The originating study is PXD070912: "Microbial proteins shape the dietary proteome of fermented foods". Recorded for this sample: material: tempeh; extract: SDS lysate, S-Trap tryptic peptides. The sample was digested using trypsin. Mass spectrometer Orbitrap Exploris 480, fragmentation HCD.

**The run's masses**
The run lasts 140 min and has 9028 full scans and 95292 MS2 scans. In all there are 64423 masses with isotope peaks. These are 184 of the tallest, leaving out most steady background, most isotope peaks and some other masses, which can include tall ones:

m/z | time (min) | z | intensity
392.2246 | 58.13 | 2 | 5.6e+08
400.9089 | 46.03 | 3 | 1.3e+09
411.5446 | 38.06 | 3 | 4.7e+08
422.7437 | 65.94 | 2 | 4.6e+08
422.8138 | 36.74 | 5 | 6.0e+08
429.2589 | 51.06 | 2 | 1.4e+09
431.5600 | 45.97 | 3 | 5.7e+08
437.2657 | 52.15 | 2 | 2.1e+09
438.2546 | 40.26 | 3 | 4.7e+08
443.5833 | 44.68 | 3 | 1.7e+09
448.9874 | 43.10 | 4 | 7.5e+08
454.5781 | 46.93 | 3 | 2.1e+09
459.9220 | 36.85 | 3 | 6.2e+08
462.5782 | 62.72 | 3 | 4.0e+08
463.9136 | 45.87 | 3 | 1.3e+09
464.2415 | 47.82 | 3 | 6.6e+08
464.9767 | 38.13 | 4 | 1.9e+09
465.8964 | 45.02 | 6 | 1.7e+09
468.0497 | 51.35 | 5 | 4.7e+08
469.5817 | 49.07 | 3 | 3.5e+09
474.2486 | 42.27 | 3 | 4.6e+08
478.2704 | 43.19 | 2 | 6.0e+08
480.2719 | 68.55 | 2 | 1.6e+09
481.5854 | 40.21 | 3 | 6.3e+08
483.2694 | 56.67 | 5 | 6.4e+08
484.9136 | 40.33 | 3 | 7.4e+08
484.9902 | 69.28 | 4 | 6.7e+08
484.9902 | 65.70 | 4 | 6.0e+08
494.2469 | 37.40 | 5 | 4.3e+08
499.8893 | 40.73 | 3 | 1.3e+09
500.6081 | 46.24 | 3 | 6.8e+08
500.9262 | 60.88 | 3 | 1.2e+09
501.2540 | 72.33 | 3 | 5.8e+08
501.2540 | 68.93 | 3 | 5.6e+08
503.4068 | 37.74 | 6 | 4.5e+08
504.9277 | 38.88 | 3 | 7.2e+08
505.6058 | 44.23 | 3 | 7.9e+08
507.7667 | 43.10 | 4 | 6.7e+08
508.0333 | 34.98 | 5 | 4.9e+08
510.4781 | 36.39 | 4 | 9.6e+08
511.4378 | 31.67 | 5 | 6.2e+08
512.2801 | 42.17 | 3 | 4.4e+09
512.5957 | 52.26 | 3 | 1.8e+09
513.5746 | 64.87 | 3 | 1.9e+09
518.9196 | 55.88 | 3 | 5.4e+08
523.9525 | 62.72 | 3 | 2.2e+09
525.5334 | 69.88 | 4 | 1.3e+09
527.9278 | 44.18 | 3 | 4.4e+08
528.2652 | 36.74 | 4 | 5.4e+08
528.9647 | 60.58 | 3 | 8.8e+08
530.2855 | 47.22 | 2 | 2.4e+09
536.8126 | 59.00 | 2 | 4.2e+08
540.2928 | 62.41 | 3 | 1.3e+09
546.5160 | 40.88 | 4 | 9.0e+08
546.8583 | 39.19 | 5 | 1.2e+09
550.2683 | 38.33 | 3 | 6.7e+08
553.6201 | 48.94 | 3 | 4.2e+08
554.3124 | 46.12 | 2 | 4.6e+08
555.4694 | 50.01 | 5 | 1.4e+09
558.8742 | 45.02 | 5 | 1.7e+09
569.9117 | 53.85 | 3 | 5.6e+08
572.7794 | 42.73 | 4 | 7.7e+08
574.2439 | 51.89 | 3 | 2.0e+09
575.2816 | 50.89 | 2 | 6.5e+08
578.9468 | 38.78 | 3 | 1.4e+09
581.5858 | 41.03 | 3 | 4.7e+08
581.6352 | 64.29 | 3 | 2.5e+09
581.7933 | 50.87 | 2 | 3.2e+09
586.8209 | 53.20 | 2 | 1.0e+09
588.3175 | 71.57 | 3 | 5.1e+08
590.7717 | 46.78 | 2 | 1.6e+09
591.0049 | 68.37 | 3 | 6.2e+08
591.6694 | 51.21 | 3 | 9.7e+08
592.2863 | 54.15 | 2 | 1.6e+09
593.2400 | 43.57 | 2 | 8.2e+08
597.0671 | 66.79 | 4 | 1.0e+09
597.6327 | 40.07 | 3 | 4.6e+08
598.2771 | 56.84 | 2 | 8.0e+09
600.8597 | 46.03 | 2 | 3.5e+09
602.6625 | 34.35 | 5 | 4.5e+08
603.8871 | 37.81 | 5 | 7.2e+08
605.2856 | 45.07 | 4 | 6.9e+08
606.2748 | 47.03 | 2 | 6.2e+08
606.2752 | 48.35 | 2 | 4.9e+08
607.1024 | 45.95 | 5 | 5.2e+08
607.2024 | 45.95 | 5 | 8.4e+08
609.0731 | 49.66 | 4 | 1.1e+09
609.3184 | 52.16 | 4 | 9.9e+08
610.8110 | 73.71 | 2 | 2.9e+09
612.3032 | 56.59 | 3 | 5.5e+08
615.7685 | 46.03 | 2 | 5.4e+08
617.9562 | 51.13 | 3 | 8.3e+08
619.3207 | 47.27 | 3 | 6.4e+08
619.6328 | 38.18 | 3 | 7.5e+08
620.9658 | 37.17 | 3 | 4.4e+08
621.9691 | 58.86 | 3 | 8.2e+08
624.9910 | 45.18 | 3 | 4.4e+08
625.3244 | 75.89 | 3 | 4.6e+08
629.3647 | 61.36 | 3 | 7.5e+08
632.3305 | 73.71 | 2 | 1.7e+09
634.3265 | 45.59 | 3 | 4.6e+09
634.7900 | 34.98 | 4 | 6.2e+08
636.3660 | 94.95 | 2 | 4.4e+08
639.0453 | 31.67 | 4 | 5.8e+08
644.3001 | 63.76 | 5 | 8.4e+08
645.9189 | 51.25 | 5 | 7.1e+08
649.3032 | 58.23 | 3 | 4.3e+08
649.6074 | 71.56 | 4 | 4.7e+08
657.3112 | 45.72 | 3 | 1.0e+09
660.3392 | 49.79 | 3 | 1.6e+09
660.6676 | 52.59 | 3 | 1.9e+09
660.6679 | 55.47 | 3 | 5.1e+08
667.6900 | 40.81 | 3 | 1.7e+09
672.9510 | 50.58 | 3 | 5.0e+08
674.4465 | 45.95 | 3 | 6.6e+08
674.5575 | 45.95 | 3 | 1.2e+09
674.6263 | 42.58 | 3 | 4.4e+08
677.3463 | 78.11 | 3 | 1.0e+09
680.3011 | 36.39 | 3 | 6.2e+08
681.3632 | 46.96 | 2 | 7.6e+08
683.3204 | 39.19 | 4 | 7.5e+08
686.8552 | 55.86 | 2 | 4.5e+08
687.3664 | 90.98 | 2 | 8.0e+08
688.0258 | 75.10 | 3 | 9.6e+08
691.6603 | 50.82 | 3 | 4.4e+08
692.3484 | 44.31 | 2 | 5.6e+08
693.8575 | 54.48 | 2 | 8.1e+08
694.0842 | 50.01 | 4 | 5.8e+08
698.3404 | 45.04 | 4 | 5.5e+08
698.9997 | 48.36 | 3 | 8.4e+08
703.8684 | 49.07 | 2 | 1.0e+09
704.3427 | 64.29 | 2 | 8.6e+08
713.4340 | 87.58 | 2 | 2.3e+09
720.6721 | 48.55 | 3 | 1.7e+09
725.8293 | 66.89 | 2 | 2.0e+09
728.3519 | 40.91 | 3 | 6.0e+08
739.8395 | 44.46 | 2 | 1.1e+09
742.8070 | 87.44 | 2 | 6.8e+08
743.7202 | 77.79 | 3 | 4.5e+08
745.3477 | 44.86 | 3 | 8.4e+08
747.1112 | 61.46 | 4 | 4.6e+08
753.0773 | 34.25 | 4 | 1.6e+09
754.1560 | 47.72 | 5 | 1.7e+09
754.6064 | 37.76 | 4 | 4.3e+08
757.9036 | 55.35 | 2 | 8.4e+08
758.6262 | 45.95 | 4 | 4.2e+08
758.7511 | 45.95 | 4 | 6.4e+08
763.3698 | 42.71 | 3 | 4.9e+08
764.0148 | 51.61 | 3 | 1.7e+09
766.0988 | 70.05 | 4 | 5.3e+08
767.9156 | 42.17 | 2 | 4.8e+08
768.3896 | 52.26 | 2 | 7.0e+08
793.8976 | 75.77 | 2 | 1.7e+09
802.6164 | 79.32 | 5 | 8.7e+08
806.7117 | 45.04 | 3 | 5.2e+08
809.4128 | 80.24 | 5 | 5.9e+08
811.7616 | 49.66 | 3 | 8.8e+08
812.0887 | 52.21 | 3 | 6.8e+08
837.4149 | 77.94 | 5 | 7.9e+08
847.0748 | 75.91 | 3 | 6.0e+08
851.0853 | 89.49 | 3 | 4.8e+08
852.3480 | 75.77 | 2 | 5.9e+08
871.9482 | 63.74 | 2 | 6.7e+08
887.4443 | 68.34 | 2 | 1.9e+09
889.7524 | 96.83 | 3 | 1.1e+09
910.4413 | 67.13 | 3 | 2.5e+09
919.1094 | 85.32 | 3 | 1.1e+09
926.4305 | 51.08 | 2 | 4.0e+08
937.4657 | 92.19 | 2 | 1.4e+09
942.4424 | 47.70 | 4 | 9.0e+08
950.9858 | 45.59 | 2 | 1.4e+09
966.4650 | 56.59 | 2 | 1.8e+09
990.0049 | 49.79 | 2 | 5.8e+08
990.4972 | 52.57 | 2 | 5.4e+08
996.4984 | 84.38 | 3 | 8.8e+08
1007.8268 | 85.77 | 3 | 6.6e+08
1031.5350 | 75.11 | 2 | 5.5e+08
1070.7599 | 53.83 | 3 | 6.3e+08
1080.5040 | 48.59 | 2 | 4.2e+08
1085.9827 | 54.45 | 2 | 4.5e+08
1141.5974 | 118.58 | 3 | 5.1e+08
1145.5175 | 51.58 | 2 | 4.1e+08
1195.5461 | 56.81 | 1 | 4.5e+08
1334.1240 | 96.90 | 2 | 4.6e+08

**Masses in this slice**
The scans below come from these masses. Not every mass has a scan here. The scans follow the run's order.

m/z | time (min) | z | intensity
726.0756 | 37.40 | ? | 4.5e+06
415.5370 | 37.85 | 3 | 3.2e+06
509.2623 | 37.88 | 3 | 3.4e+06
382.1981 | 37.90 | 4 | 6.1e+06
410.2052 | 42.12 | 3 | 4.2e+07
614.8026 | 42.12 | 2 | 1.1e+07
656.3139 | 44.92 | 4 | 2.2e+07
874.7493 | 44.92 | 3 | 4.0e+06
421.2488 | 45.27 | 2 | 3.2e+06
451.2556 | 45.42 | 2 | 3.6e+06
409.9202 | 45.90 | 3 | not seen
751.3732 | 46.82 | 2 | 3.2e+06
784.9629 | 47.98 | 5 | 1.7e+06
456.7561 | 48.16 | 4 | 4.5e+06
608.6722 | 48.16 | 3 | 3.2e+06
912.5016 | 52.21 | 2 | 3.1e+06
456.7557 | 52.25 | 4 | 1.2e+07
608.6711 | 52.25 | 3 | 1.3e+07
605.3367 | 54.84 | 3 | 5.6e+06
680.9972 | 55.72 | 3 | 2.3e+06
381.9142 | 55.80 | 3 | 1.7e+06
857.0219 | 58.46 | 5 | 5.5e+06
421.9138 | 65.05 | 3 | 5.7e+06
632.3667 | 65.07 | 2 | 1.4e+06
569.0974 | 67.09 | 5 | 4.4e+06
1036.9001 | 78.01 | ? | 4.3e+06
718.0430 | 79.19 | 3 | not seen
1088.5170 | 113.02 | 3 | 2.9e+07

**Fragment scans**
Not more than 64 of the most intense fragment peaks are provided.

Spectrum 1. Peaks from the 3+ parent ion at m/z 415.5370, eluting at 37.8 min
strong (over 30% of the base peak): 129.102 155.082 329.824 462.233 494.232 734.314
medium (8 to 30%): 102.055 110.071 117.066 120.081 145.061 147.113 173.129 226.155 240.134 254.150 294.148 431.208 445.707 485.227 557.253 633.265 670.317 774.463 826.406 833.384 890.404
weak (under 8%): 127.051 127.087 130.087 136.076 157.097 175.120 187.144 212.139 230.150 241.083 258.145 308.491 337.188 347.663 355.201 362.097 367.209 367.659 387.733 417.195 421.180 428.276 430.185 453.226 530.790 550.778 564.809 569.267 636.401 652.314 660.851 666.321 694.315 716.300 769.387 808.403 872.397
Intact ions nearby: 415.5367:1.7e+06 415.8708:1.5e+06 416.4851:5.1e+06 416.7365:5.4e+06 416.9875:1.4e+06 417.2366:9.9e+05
What it could be:
1) GSIPGVTSDHM(+15.99)K (confidence 0.99)
Fragment ions:
110.071,immonium H
117.066,a2
127.051,b2-H2O
127.087,int PG-CO
129.102,y1-H2O
130.087,y1-NH3
145.061,b2
147.113,y1
155.082,int PG
157.097,int GV
230.150,a3
240.134,b3-H2O
254.150,int PGV
258.145,b3
294.148,y2
329.824,y9 3+
337.188,b4-H2O
355.201,b4
367.209,y3-CH4SO
367.659,y6 2+
417.195,y7 2+
431.208,y3
445.707,y8 2+
462.233,y9-CH4SO 2+
485.227,y9-H2O 2+
494.232,y9 2+
550.778,y10 2+
557.253,int PGVTSD
569.267,y5-CH4SO
633.265,y5
670.317,y6-CH4SO
716.300,y6-H2O
734.314,y6
769.387,y7-CH4SO
826.406,y8-CH4SO
833.384,y7
872.397,y8-H2O
890.404,y8

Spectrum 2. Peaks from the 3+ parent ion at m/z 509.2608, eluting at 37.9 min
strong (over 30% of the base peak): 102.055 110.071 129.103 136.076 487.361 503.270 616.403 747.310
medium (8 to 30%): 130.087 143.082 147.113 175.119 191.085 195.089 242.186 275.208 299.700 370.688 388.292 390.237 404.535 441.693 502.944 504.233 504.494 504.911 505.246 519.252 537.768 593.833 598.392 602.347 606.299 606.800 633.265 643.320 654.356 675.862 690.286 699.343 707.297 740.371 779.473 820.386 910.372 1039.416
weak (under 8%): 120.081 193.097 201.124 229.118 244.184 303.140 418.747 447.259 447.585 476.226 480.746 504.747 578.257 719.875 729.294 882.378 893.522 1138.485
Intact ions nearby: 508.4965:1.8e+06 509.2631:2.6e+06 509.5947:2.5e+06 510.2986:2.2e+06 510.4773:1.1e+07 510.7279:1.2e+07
What it could be:
1) SMREEGGYEVIKK (confidence 0.99)
Fragment ions:
102.055,immonium E
129.103,y1-H2O
130.087,y1-NH3
136.076,immonium Y
147.113,y1
191.085,a2
201.124,int EV-CO
229.118,int EV
242.186,int IK
244.184,y4 2+
275.208,y2
299.700,y5-H2O 2+
388.292,y3
390.237,y6 2+
418.747,y7 2+
447.259,y8 2+
487.361,y4
503.270,y9-NH3 2+
598.392,y5-H2O
616.403,y5
633.265,b5
654.356,y11 2+
690.286,b6
719.875,y12 2+
729.294,b7-H2O
747.310,b7
779.473,y6
882.378,a8
910.372,b8
1039.416,b9
1138.485,b10
Probably co-isolated: YREEELHNLRGDGTGER/4 at m/z 508.50, with y1 175.119, y5 519.252, b4 578.257, b5 707.297, b6 820.386

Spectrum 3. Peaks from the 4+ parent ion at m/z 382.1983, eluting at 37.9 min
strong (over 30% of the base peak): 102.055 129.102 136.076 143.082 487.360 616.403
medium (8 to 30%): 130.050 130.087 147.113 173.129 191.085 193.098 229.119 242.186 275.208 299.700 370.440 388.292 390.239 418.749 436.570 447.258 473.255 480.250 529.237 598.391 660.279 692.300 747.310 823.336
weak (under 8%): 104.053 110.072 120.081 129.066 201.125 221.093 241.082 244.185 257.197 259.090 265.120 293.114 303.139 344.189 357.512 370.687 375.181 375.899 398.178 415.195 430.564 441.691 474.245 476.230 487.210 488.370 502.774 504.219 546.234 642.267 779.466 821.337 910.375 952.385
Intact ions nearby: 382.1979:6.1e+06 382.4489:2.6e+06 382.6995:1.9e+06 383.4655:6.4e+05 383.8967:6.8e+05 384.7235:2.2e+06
The same neutral mass as scan 2, at another charge and at about the same time. Shared peaks include that scan's y3, y4, y4 2+, y5, y6, y6 2+, y7 2+ and y8 2+.
What it could be:
1) SMREEGGYEVIKK (confidence 0.99)
Fragment ions:
102.055,immonium E
104.053,immonium M
129.102,y1-H2O
130.087,y1-NH3
136.076,immonium Y
147.113,y1
191.085,a2
193.098,int GY-CO
201.125,int EV-CO
221.093,int GY
229.119,int EV
242.186,int IK
244.185,y4 2+
257.197,y2-H2O
265.120,int YE-CO
275.208,y2
293.114,int YE
299.700,y5-H2O 2+
375.181,b3
388.292,y3
390.239,y6 2+
415.195,int REE
418.749,y7 2+
436.570,y11 3+
447.258,y8 2+
476.230,a4
480.250,y12 3+
487.360,y4
502.774,y9-H2O 2+
504.219,b4
546.234,int MREE
598.391,y5-H2O
616.403,y5
747.310,b7
779.466,y6
910.375,b8

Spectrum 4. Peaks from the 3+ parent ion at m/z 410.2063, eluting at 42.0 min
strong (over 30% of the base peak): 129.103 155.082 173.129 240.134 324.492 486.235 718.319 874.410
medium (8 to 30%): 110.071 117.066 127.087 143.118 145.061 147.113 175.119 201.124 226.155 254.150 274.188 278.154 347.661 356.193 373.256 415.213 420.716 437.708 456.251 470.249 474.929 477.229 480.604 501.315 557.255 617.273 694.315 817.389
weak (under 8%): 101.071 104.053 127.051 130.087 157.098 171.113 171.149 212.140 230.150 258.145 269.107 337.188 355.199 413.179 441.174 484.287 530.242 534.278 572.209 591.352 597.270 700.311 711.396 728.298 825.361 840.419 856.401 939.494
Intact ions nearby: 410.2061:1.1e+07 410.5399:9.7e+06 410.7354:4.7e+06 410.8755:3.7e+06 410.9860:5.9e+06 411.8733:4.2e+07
Against scan 1, the neutral mass is about 15.99 Da lighter. Shared peaks include scan 1's b2, b3, b4 and y1. Shifted by that mass: scan 1's y2 to 278.154, y3 to 415.213, y5 to 617.273, y6 to 718.319, y7 to 817.389.
What it could be:
1) GSIPGVTSDHMK (confidence 0.99)
Fragment ions:
104.053,immonium M
110.071,immonium H
117.066,a2
127.051,b2-H2O
127.087,int PG-CO
129.103,y1-H2O
130.087,y1-NH3
145.061,b2
147.113,y1
155.082,int PG
157.098,int GV
173.129,int SI-CO
201.124,int SI
230.150,a3
240.134,b3-H2O
254.150,int PGV
258.145,b3
269.107,int HM
278.154,y2
324.492,y9 3+
337.188,b4-H2O
355.199,b4
415.213,y3
437.708,y8 2+
441.174,int TSDH
477.229,y9-H2O 2+
486.235,y9 2+
530.242,y4
557.255,int PGVTSD
617.273,y5
700.311,y6-H2O
718.319,y6
817.389,y7
856.401,y8-H2O
874.410,y8

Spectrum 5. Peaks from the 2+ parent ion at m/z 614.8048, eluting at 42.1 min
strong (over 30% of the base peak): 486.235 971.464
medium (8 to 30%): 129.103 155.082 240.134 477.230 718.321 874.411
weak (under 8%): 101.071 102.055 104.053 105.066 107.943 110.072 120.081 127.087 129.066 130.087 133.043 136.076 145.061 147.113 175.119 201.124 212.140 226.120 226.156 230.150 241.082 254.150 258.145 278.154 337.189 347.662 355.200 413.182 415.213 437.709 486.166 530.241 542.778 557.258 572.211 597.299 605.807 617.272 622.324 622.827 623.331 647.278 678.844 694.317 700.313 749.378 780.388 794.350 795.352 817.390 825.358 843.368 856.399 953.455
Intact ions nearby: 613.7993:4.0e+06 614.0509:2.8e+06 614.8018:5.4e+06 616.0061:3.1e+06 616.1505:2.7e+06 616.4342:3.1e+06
The same neutral mass as scan 4, at another charge and at about the same time. The peaks in common include scan 4's y3, y4, y5, y6, y7, y8, y8 2+ and y9 2+.
What it could be:
1) GSIPGVTSDHMK (confidence 0.99)
Fragment ions:
104.053,immonium M
110.072,immonium H
127.087,int PG-CO
129.103,y1-H2O
130.087,y1-NH3
145.061,b2
147.113,y1
155.082,int PG
201.124,int SI
230.150,a3
240.134,b3-H2O
254.150,int PGV
258.145,b3
278.154,y2
337.189,b4-H2O
355.200,b4
415.213,y3
437.709,y8 2+
477.230,y9-H2O 2+
486.235,y9 2+
530.241,y4
542.778,y10 2+
557.258,int PGVTSD
617.272,y5
700.313,y6-H2O
718.321,y6
817.390,y7
856.399,y8-H2O
874.411,y8
953.455,y9-H2O
971.464,y9

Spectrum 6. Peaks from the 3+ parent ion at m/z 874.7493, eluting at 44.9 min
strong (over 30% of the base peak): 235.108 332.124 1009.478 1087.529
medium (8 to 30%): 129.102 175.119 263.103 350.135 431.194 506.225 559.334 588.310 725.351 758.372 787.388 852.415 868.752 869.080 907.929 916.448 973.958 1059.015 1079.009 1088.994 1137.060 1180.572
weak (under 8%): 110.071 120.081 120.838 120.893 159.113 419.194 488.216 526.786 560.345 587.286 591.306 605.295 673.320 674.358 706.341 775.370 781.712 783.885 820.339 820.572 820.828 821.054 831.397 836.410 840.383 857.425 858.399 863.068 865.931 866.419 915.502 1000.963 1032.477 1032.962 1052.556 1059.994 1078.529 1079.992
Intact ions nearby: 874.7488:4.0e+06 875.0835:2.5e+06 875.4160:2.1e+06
What it could be:
1) DFSVGVADQHQQEEHQLDQQKR (confidence 0.99)
Fragment ions:
110.071,immonium H
120.081,immonium F
175.119,y1
235.108,a2
263.103,b2
332.124,b3-H2O
350.135,b3
431.194,b4-H2O
488.216,b5-H2O
506.225,b5
526.786,y8 2+
559.334,y4
587.286,b6-H2O
591.306,y9 2+
605.295,b6
674.358,y5
758.372,y19 3+
775.370,y12-NH3 2+
783.885,y12 2+
787.388,y20 3+
836.410,y21 3+
852.415,y13 2+
868.752,p-H2O 3+
869.080,p-NH3 3+
907.929,y14-NH3 2+
915.502,y7
916.448,y14 2+
973.958,y15 2+
1000.963,y16-NH3 2+
1009.478,y16 2+
1052.556,y8
1059.015,y17 2+
1079.009,y18-NH3 2+
1087.529,y18 2+
1137.060,y19 2+
1180.572,y20 2+

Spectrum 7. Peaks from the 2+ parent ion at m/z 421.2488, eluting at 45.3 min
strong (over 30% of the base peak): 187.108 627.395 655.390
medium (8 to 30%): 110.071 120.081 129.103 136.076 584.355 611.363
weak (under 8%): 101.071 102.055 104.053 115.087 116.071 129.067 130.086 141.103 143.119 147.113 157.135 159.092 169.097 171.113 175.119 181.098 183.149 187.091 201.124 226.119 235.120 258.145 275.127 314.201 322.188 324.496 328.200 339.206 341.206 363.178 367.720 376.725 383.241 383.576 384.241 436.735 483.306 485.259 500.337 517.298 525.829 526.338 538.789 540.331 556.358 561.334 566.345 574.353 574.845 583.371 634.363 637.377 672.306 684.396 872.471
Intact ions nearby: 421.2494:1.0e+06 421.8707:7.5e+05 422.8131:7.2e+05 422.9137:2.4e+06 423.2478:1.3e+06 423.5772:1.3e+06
What it could be:
1) GGLRVTAPA (confidence 0.98)
Fragment ions:
143.119,int GL-CO
169.097,y2-H2O
171.113,int GL
187.108,y2
201.124,int VT
258.145,y3
328.200,b7 2+
367.720,b8-H2O 2+
376.725,b8 2+
384.241,b4
483.306,b5
556.358,a6
566.345,b6-H2O
584.355,b6
627.395,a7
637.377,b7-H2O
655.390,b7

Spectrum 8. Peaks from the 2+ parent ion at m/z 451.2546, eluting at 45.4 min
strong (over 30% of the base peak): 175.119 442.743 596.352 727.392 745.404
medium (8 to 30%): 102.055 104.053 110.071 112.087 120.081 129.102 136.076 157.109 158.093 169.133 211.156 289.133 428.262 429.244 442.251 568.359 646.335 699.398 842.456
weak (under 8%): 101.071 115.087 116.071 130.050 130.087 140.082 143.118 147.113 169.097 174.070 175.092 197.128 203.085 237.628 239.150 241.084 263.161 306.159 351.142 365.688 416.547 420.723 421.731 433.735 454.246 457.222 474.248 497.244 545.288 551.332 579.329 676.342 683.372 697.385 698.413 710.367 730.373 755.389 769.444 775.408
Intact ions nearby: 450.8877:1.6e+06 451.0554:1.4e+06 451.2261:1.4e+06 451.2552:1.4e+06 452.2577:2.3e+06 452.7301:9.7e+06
What it could be:
1) RVTAPAMR (confidence 0.99)
Fragment ions:
104.053,immonium M
112.087,immonium R-NH3
157.109,y1-H2O
158.093,y1-NH3
169.097,int AP
175.092,int AM-CO
175.119,y1
203.085,int AM
237.628,y4 2+
239.150,b2-NH3
263.161,b5 2+
289.133,y2-NH3
306.159,y2
428.262,b4
442.251,p-H2O 2+
442.743,p-NH3 2+
457.222,y4-NH3
474.248,y4
545.288,y5
568.359,a6
579.329,b6-NH3
596.352,b6
646.335,y6
699.398,a7
710.367,b7-NH3
727.392,b7
745.404,y7

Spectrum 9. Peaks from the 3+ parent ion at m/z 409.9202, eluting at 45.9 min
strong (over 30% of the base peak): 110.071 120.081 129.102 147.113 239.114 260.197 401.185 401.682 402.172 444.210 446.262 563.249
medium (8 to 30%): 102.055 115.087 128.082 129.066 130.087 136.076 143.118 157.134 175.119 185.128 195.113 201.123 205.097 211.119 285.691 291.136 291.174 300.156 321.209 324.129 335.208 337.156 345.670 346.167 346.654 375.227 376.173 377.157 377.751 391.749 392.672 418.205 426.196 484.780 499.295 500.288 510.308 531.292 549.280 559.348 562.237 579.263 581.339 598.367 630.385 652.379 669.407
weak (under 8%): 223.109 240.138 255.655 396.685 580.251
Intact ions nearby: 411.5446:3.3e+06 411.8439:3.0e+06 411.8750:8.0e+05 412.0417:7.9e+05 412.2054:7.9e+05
What it could be:
1) KRLEAALADLK (confidence 0.99)
Fragment ions:
102.055,immonium E
129.102,y1-H2O
130.087,y1-NH3
147.113,y1
255.655,b4-NH3 2+
260.197,y2
291.174,b5-NH3 2+
300.156,int LAD
335.208,b6 2+
375.227,y3
391.749,b7 2+
446.262,y4
484.780,b9 2+
510.308,b4-NH3
559.348,y5
581.339,b5-NH3
598.367,b5
630.385,y6
652.379,b6-NH3
669.407,b6

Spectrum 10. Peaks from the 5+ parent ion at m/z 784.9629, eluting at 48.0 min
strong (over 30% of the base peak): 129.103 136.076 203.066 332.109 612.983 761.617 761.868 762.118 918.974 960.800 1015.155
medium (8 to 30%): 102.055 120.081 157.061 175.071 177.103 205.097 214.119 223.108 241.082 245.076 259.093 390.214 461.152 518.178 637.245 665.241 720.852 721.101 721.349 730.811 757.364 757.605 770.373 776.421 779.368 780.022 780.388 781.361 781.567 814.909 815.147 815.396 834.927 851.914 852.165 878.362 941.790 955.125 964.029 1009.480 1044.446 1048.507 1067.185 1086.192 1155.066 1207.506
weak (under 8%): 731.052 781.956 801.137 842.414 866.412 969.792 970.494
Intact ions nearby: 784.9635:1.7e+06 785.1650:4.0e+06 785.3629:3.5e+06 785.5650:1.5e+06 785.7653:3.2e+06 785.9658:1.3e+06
What it could be:
1) SDEEGFGGVYGGNQSKPEMDPAYDKTQGSEVKEKEK (confidence 0.90)
Fragment ions:
102.055,immonium E
120.081,immonium F
129.103,y1-H2O
136.076,immonium Y
175.071,a2
177.103,int GF-CO
203.066,b2
205.097,int GF
214.119,int GGV
241.082,int EE-H2O
245.076,int DE
259.093,int EE
332.109,b3
461.152,b4
518.178,b5
612.983,y16 3+
637.245,a6
665.241,b6
770.373,y20 3+
781.361,p-H2O 5+
781.567,p-NH3 5+
834.927,y14 2+
878.362,b9
918.974,y16 2+
941.790,y25 3+
960.800,y26 3+
1015.155,y27 3+
1067.185,y29 3+
1086.192,y30 3+
1155.066,y20 2+

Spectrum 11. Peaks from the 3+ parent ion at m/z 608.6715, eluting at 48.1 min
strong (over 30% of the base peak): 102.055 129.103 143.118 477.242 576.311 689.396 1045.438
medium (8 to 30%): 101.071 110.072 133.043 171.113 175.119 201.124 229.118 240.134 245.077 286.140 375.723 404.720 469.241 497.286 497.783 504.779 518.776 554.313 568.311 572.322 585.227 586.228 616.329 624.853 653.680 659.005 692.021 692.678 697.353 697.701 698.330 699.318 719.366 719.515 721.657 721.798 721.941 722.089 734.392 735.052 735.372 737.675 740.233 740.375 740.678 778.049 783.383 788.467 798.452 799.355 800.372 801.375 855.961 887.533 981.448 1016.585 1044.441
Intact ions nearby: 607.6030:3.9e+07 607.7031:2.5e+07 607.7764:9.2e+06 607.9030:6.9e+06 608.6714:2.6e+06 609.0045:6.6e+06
What it could be:
1) IDKSQVHEVVLVGGSTR (confidence 0.99)
Fragment ions:
101.071,immonium Q
102.055,immonium E
110.072,immonium H
175.119,y1
201.124,a2
229.118,b2
404.720,b7 2+
469.241,b8 2+
477.242,y5
518.776,b9 2+
568.311,b10 2+
576.311,y6
624.853,b11 2+
689.396,y7
788.467,y8
798.452,y15 2+
855.961,y16 2+
887.533,y9
1016.585,y10

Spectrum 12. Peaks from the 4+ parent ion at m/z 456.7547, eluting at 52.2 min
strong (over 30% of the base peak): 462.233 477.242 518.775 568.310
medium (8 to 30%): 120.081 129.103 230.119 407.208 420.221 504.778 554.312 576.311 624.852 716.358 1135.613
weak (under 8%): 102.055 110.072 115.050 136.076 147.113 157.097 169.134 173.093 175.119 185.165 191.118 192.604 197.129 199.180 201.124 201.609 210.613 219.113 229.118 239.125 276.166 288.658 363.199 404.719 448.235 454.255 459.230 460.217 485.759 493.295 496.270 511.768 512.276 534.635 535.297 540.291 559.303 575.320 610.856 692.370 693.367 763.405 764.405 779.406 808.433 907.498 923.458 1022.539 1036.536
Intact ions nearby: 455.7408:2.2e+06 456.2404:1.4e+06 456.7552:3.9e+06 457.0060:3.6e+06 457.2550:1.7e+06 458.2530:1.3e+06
The same neutral mass as scan 11, in a different charge state, but 4 min later. Recurring here: scan 11's b2, b7 2+, b9 2+, b10 2+, b11 2+, y1, y5 and y6.
What it could be:
1) IDKSQVHEVVLVGGSTR (confidence 0.98)
Fragment ions:
102.055,immonium E
110.072,immonium H
115.050,int GG
129.103,int VG-CO
157.097,int VG
175.119,y1
201.124,a2
201.609,y4-H2O 2+
210.613,y4 2+
229.118,b2
230.119,y5-H2O 2+
239.125,y5 2+
276.166,y2
288.658,y6 2+
363.199,y3
404.719,b7 2+
420.221,y4
459.230,y5-H2O
460.217,y5-NH3
477.242,y5
518.775,b9 2+
559.303,b10-H2O 2+
568.310,b10 2+
576.311,y6
624.852,b11 2+
808.433,b7
1036.536,b9
1135.613,b10

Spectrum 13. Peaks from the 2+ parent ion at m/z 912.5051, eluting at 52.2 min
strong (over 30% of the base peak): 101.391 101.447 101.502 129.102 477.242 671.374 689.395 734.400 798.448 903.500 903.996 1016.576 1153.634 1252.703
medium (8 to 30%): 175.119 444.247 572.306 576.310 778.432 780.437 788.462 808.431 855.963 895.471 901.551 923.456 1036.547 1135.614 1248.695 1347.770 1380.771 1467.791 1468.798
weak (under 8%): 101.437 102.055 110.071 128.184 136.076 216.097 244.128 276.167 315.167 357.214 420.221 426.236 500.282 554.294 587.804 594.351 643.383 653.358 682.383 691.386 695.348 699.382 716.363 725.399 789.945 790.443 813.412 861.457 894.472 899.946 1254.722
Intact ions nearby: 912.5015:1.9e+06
The same neutral mass as scan 11, at another charge, but 4 min later. Recurring here: scan 11's y1, y5, y6, y7, y8, y10, y15 2+ and y16 2+.
What it could be:
1) IDKSQVHEVVLVGGSTR (confidence 0.99)
Fragment ions:
102.055,immonium E
110.071,immonium H
175.119,y1
216.097,int SQ
244.128,int DK
276.167,y2
315.167,int SQV
357.214,b3
420.221,y4
426.236,b4-H2O
444.247,b4
477.242,y5
500.282,y10-NH3 2+
554.294,b5-H2O
572.306,b5
576.310,y6
643.383,a6
653.358,b6-H2O
671.374,b6
689.395,y7
725.399,y14-H2O 2+
734.400,y14 2+
780.437,a7
788.462,y8
798.448,y15 2+
808.431,b7
855.963,y16 2+
903.500,p-H2O 2+
903.996,p-NH3 2+
1016.576,y10
1036.547,b9
1135.614,b10
1153.634,y11
1248.695,b11
1252.703,y12
1347.770,b12
1380.771,y13
1467.791,y14
1468.798,y14 iso1

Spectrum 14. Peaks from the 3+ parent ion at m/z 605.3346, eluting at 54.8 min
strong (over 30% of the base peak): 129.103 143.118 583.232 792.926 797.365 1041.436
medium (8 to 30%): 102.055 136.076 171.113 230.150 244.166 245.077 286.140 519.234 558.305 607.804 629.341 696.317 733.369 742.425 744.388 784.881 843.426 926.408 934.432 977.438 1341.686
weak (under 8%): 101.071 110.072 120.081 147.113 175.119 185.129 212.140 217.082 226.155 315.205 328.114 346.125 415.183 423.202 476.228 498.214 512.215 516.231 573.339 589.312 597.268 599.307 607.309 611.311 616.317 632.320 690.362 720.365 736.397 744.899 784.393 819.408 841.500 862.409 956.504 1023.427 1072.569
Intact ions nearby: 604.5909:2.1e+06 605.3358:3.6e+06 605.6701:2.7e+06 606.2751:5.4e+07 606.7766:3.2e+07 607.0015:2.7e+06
What it could be:
1) TKPPKEEYVIAGWAPK (confidence 0.99)
Fragment ions:
102.055,immonium E
129.103,y1-H2O
136.076,immonium Y
147.113,y1
212.140,b2-H2O
226.155,y2-H2O
230.150,b2
244.166,y2
315.205,y3
558.305,y5
629.341,y6
742.425,y7
792.926,y14 2+
841.500,y8
1072.569,b9

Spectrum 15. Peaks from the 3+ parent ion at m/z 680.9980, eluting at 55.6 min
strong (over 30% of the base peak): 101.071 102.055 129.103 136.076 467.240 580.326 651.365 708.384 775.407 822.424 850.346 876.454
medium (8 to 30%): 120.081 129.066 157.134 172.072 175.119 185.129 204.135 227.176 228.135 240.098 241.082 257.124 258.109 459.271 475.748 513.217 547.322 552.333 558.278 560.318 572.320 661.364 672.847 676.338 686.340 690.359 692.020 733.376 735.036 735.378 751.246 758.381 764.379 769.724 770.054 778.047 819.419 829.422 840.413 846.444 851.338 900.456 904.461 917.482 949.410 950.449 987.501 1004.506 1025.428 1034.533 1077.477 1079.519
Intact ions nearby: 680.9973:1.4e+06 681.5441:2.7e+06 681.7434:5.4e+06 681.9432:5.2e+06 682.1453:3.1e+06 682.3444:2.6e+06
What it could be:
1) YKC(+57.02)SLEEDVAANTTGNLR (confidence 0.90)
Fragment ions:
102.055,immonium E
136.076,immonium Y
175.119,y1
459.271,y4
513.217,b8 2+
560.318,y5
661.364,y6
758.381,y7-NH3
775.407,y7
829.422,y8-NH3
846.444,y8
900.456,y9-NH3
917.482,y9
1025.428,b8
Probably co-isolated: RFYLAGNQEQEFLKYQQQQQGGSQSQKGK/5 at m/z 681.54, with y2 204.135, b3 467.240, y5 547.322, b4 580.326, b5 651.365, b6 708.384, b7 822.424, y9 876.454

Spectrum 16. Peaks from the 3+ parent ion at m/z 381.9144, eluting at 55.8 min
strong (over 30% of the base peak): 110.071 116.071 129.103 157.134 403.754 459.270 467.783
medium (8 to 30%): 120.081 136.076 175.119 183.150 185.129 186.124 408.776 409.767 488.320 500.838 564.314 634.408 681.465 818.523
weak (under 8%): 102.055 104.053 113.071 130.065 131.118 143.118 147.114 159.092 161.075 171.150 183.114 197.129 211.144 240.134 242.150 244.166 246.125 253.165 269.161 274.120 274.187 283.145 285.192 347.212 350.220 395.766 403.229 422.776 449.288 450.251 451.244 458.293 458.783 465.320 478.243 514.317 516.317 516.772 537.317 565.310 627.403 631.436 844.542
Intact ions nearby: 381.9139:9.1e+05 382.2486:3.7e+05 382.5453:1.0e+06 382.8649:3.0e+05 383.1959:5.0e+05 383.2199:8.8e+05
What it could be:
1) AIGKVVIHPIP (confidence 0.95)
Fragment ions:
110.071,immonium H
116.071,y1
157.134,a2
185.129,b2
211.144,y2-H2O
242.150,b3
285.192,int GKV
350.220,int VIH
409.767,b8 2+
449.288,b9-H2O 2+
458.293,b9 2+
681.465,b7
818.523,b8

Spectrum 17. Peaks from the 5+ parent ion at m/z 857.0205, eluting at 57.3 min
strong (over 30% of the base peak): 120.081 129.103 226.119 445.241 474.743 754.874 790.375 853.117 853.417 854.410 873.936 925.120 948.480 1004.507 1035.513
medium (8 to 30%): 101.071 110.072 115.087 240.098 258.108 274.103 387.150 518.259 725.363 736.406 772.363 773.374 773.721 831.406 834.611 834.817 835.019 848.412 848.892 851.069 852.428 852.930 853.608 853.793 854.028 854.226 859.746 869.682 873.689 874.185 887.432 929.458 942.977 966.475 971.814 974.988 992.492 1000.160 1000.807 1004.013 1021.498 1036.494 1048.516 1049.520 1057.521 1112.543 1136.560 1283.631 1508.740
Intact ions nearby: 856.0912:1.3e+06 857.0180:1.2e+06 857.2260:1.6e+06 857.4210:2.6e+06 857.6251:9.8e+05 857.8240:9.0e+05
What it could be:
1) (+42.01)-ASGEQKFPPQQQQTQPGKEHAMTPVPQFTSPDYKPSNK (confidence 0.90)
Fragment ions:
101.071,immonium Q
110.072,immonium H
120.081,immonium F
129.103,y1-H2O
226.119,int PQ
240.098,b3-H2O
258.108,b3
274.103,int SGE
387.150,b4
445.241,y4
474.743,y8 2+
518.259,y9 2+
736.406,y6
754.874,y13 2+
772.363,b7-H2O
790.375,b7
852.930,y15 2+
853.417,p-H2O 5+
853.608,p-NH3 5+
854.410,b15-H2O 2+
859.746,b23 3+
887.432,b8
925.120,b25 3+
948.480,y8
966.475,b9-H2O
971.814,y26 3+
1000.160,b27 3+
1004.507,b18 2+
1035.513,y9
1112.543,b10
1136.560,y10
1283.631,y11
1508.740,y13

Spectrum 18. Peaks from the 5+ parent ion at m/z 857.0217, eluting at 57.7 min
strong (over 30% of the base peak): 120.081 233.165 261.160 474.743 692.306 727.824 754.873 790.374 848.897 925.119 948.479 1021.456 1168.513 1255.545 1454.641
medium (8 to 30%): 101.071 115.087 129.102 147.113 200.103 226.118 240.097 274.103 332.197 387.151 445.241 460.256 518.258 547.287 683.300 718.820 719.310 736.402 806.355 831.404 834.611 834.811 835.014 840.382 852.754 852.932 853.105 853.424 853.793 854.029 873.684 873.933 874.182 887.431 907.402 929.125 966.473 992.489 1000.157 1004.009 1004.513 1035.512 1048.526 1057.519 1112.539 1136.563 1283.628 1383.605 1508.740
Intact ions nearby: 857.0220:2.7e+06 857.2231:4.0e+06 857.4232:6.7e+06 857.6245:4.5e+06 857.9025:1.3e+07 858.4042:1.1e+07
The same precursor as scan 17 and at about the same time. Shared peaks include scan 17's y8 2+, y9, y9 2+, y10, y11, y13, y13 2+ and y15 2+.
What it could be:
1) (+42.01)-ASGEQKFPPQQQQTQPGKEHAMTPVPQFTSPDYKPSNK (confidence 0.90)
Fragment ions:
101.071,immonium Q
120.081,immonium F
129.102,y1-H2O
147.113,y1
226.118,int PQ
240.097,b3-H2O
274.103,int SGE
387.151,b4
445.241,y4
474.743,y8 2+
518.258,y9 2+
736.402,y6
754.873,y13 2+
790.374,b7
852.754,y23 3+
852.932,y15 2+
853.424,p-H2O 5+
887.431,b8
925.119,b25 3+
929.125,y25 3+
948.479,y8
966.473,b9-H2O
1000.157,b27 3+
1035.512,y9
1112.539,b10
1136.563,y10
1283.628,y11
1508.740,y13

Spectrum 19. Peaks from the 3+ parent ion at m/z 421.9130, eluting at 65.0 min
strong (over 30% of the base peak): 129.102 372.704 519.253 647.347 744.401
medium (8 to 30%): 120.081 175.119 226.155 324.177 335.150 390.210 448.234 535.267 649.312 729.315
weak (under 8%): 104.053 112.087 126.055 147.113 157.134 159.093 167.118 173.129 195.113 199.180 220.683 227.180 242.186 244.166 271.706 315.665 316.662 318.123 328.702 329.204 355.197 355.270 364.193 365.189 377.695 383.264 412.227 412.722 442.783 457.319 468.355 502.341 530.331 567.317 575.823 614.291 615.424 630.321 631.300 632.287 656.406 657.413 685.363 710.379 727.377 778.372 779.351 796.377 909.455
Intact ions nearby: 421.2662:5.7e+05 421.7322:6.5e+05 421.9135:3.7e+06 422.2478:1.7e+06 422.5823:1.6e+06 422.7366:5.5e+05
What it could be:
1) LKILFNSLC(+57.02)R (confidence 0.99)
Fragment ions:
112.087,immonium R-NH3
120.081,immonium F
175.119,y1
242.186,b2
318.123,y2-NH3
335.150,y2
355.270,b3
448.234,y3
468.355,b4
502.341,int KILF
535.267,y4
567.317,y9-NH3 2+
575.823,y9 2+
615.424,b5
631.300,y5-H2O
632.287,y5-NH3
649.312,y5
778.372,y6-H2O
779.351,y6-NH3
796.377,y6
909.455,y7

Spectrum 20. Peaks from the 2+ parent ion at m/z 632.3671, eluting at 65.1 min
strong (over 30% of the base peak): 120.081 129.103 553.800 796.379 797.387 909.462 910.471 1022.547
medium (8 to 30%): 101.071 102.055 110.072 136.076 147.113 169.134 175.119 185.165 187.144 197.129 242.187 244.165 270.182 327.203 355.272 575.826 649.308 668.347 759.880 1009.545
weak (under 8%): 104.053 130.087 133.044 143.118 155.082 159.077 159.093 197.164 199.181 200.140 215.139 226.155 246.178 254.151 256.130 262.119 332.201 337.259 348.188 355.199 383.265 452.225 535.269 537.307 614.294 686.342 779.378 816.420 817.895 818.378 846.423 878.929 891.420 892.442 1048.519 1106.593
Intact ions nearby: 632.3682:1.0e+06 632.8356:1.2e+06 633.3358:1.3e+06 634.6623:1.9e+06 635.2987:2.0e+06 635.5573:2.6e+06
The same neutral mass as scan 19, at another charge and at about the same time. Shared peaks include that scan's b2, b3, y1, y4, y5, y6, y7 and y9 2+.
What it could be:
1) LKILFNSLC(+57.02)R (confidence 0.99)
Fragment ions:
120.081,immonium F
133.044,immonium C(cam)
175.119,y1
242.187,b2
337.259,b3-H2O
355.272,b3
535.269,y4
575.826,y9 2+
649.308,y5
796.379,y6
892.442,y7-NH3
909.462,y7
1022.547,y8

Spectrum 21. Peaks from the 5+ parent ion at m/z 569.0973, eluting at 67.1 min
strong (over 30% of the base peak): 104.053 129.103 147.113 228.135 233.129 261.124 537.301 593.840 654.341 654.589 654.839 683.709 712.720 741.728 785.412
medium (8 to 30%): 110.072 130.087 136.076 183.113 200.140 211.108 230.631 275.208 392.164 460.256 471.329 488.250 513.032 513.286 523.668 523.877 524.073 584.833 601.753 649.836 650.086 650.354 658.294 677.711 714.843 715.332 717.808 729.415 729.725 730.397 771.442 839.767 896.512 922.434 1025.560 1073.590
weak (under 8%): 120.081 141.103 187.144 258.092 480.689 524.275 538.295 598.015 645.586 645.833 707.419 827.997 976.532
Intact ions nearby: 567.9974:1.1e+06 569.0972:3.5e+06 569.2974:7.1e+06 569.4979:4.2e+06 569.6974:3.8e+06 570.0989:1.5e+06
What it could be:
1) INPYMSSPC(+57.02)HIELILSEKEEPVKK (confidence 0.99)
Fragment ions:
104.053,immonium M
110.072,immonium H
129.103,y1-H2O
130.087,y1-NH3
136.076,immonium Y
147.113,y1
200.140,a2
211.108,b2-NH3
228.135,b2
233.129,int PY-CO
258.092,int PC(+57.02)
261.124,int PY
275.208,y2
392.164,int PYM
460.256,a4
471.329,y4
488.250,b4
523.668,y22 5+
537.301,y9 2+
584.833,y10-H2O 2+
593.840,y10 2+
598.015,y15 3+
683.709,y17 3+
712.720,y18 3+
729.415,y6
741.728,y19 3+
771.442,y13 2+
785.412,y20 3+
827.997,y14 2+
839.767,y21 3+
896.512,y15 2+
976.532,y16 2+
1073.590,y9

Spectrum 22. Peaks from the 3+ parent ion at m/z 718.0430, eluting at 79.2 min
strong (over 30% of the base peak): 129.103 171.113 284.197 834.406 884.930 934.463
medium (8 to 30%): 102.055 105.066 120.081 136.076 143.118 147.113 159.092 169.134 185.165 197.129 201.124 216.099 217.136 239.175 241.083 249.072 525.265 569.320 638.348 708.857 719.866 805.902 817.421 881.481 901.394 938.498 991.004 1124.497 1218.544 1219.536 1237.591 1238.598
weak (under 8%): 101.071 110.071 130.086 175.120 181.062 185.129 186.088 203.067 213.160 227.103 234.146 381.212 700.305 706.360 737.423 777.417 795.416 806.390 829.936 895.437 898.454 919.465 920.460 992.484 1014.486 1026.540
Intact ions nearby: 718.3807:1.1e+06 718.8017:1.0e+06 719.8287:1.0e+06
What it could be:
1) VALVTGGDSGIGRAVC(+57.02)LC(+57.02)FAK picked at isotope +1 (confidence 0.90)
Fragment ions:
120.081,immonium F
129.103,y1-H2O
130.086,y1-NH3
143.118,a2
147.113,y1
171.113,b2
185.129,int AL
185.165,int LV-CO
201.124,y2-NH3
203.067,int DS
213.160,int LV
216.099,int TGG
284.197,b3
719.866,y13 2+
805.902,y15 2+
834.406,y16 2+
884.930,y17 2+
934.463,y18 2+
991.004,y19 2+

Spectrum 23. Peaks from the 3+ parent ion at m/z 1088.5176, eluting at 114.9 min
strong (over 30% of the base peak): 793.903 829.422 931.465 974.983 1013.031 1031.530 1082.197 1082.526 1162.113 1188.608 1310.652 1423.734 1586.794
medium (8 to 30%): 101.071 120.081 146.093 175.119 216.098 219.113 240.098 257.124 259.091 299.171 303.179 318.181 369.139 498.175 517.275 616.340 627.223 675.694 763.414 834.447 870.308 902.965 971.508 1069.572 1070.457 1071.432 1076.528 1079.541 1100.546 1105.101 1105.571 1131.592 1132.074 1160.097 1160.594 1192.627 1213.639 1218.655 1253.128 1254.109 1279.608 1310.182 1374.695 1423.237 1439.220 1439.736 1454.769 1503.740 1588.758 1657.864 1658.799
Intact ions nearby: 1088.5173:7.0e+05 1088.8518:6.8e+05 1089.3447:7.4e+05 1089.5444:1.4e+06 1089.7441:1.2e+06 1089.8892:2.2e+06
What it could be: none found

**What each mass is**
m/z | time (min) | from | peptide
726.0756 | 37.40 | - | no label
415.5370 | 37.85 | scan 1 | GSIPGVTSDHM(+15.99)K
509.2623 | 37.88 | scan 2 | SMREEGGYEVIKK
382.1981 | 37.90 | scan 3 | SMREEGGYEVIKK
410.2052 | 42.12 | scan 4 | GSIPGVTSDHMK
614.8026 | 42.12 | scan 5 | GSIPGVTSDHMK
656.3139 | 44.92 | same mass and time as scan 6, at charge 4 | DFSVGVADQHQQEEHQLDQQKR
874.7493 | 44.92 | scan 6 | DFSVGVADQHQQEEHQLDQQKR
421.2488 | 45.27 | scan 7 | GGLRVTAPA
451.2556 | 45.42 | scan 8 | RVTAPAMR
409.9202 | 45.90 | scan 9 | KRLEAALADLK
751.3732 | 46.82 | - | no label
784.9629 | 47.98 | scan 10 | SDEEGFGGVYGGNQSKPEMDPAYDKTQGSEVKEKEK
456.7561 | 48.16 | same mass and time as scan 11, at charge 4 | IDKSQVHEVVLVGGSTR
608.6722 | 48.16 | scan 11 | IDKSQVHEVVLVGGSTR
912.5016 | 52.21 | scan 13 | IDKSQVHEVVLVGGSTR
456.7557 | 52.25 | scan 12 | IDKSQVHEVVLVGGSTR
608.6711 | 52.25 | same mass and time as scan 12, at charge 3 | IDKSQVHEVVLVGGSTR
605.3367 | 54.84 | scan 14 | TKPPKEEYVIAGWAPK
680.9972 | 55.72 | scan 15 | YKC(+57.02)SLEEDVAANTTGNLR
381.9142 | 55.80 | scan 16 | AIGKVVIHPIP
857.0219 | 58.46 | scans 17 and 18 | (+42.01)-ASGEQKFPPQQQQTQPGKEHAMTPVPQFTSPDYKPSNK
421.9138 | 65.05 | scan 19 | LKILFNSLC(+57.02)R
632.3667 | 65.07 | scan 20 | LKILFNSLC(+57.02)R
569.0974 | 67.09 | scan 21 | INPYMSSPC(+57.02)HIELILSEKEEPVKK
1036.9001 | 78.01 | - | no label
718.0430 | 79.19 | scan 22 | VALVTGGDSGIGRAVC(+57.02)LC(+57.02)FAK picked at isotope +1
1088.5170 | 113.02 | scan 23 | no label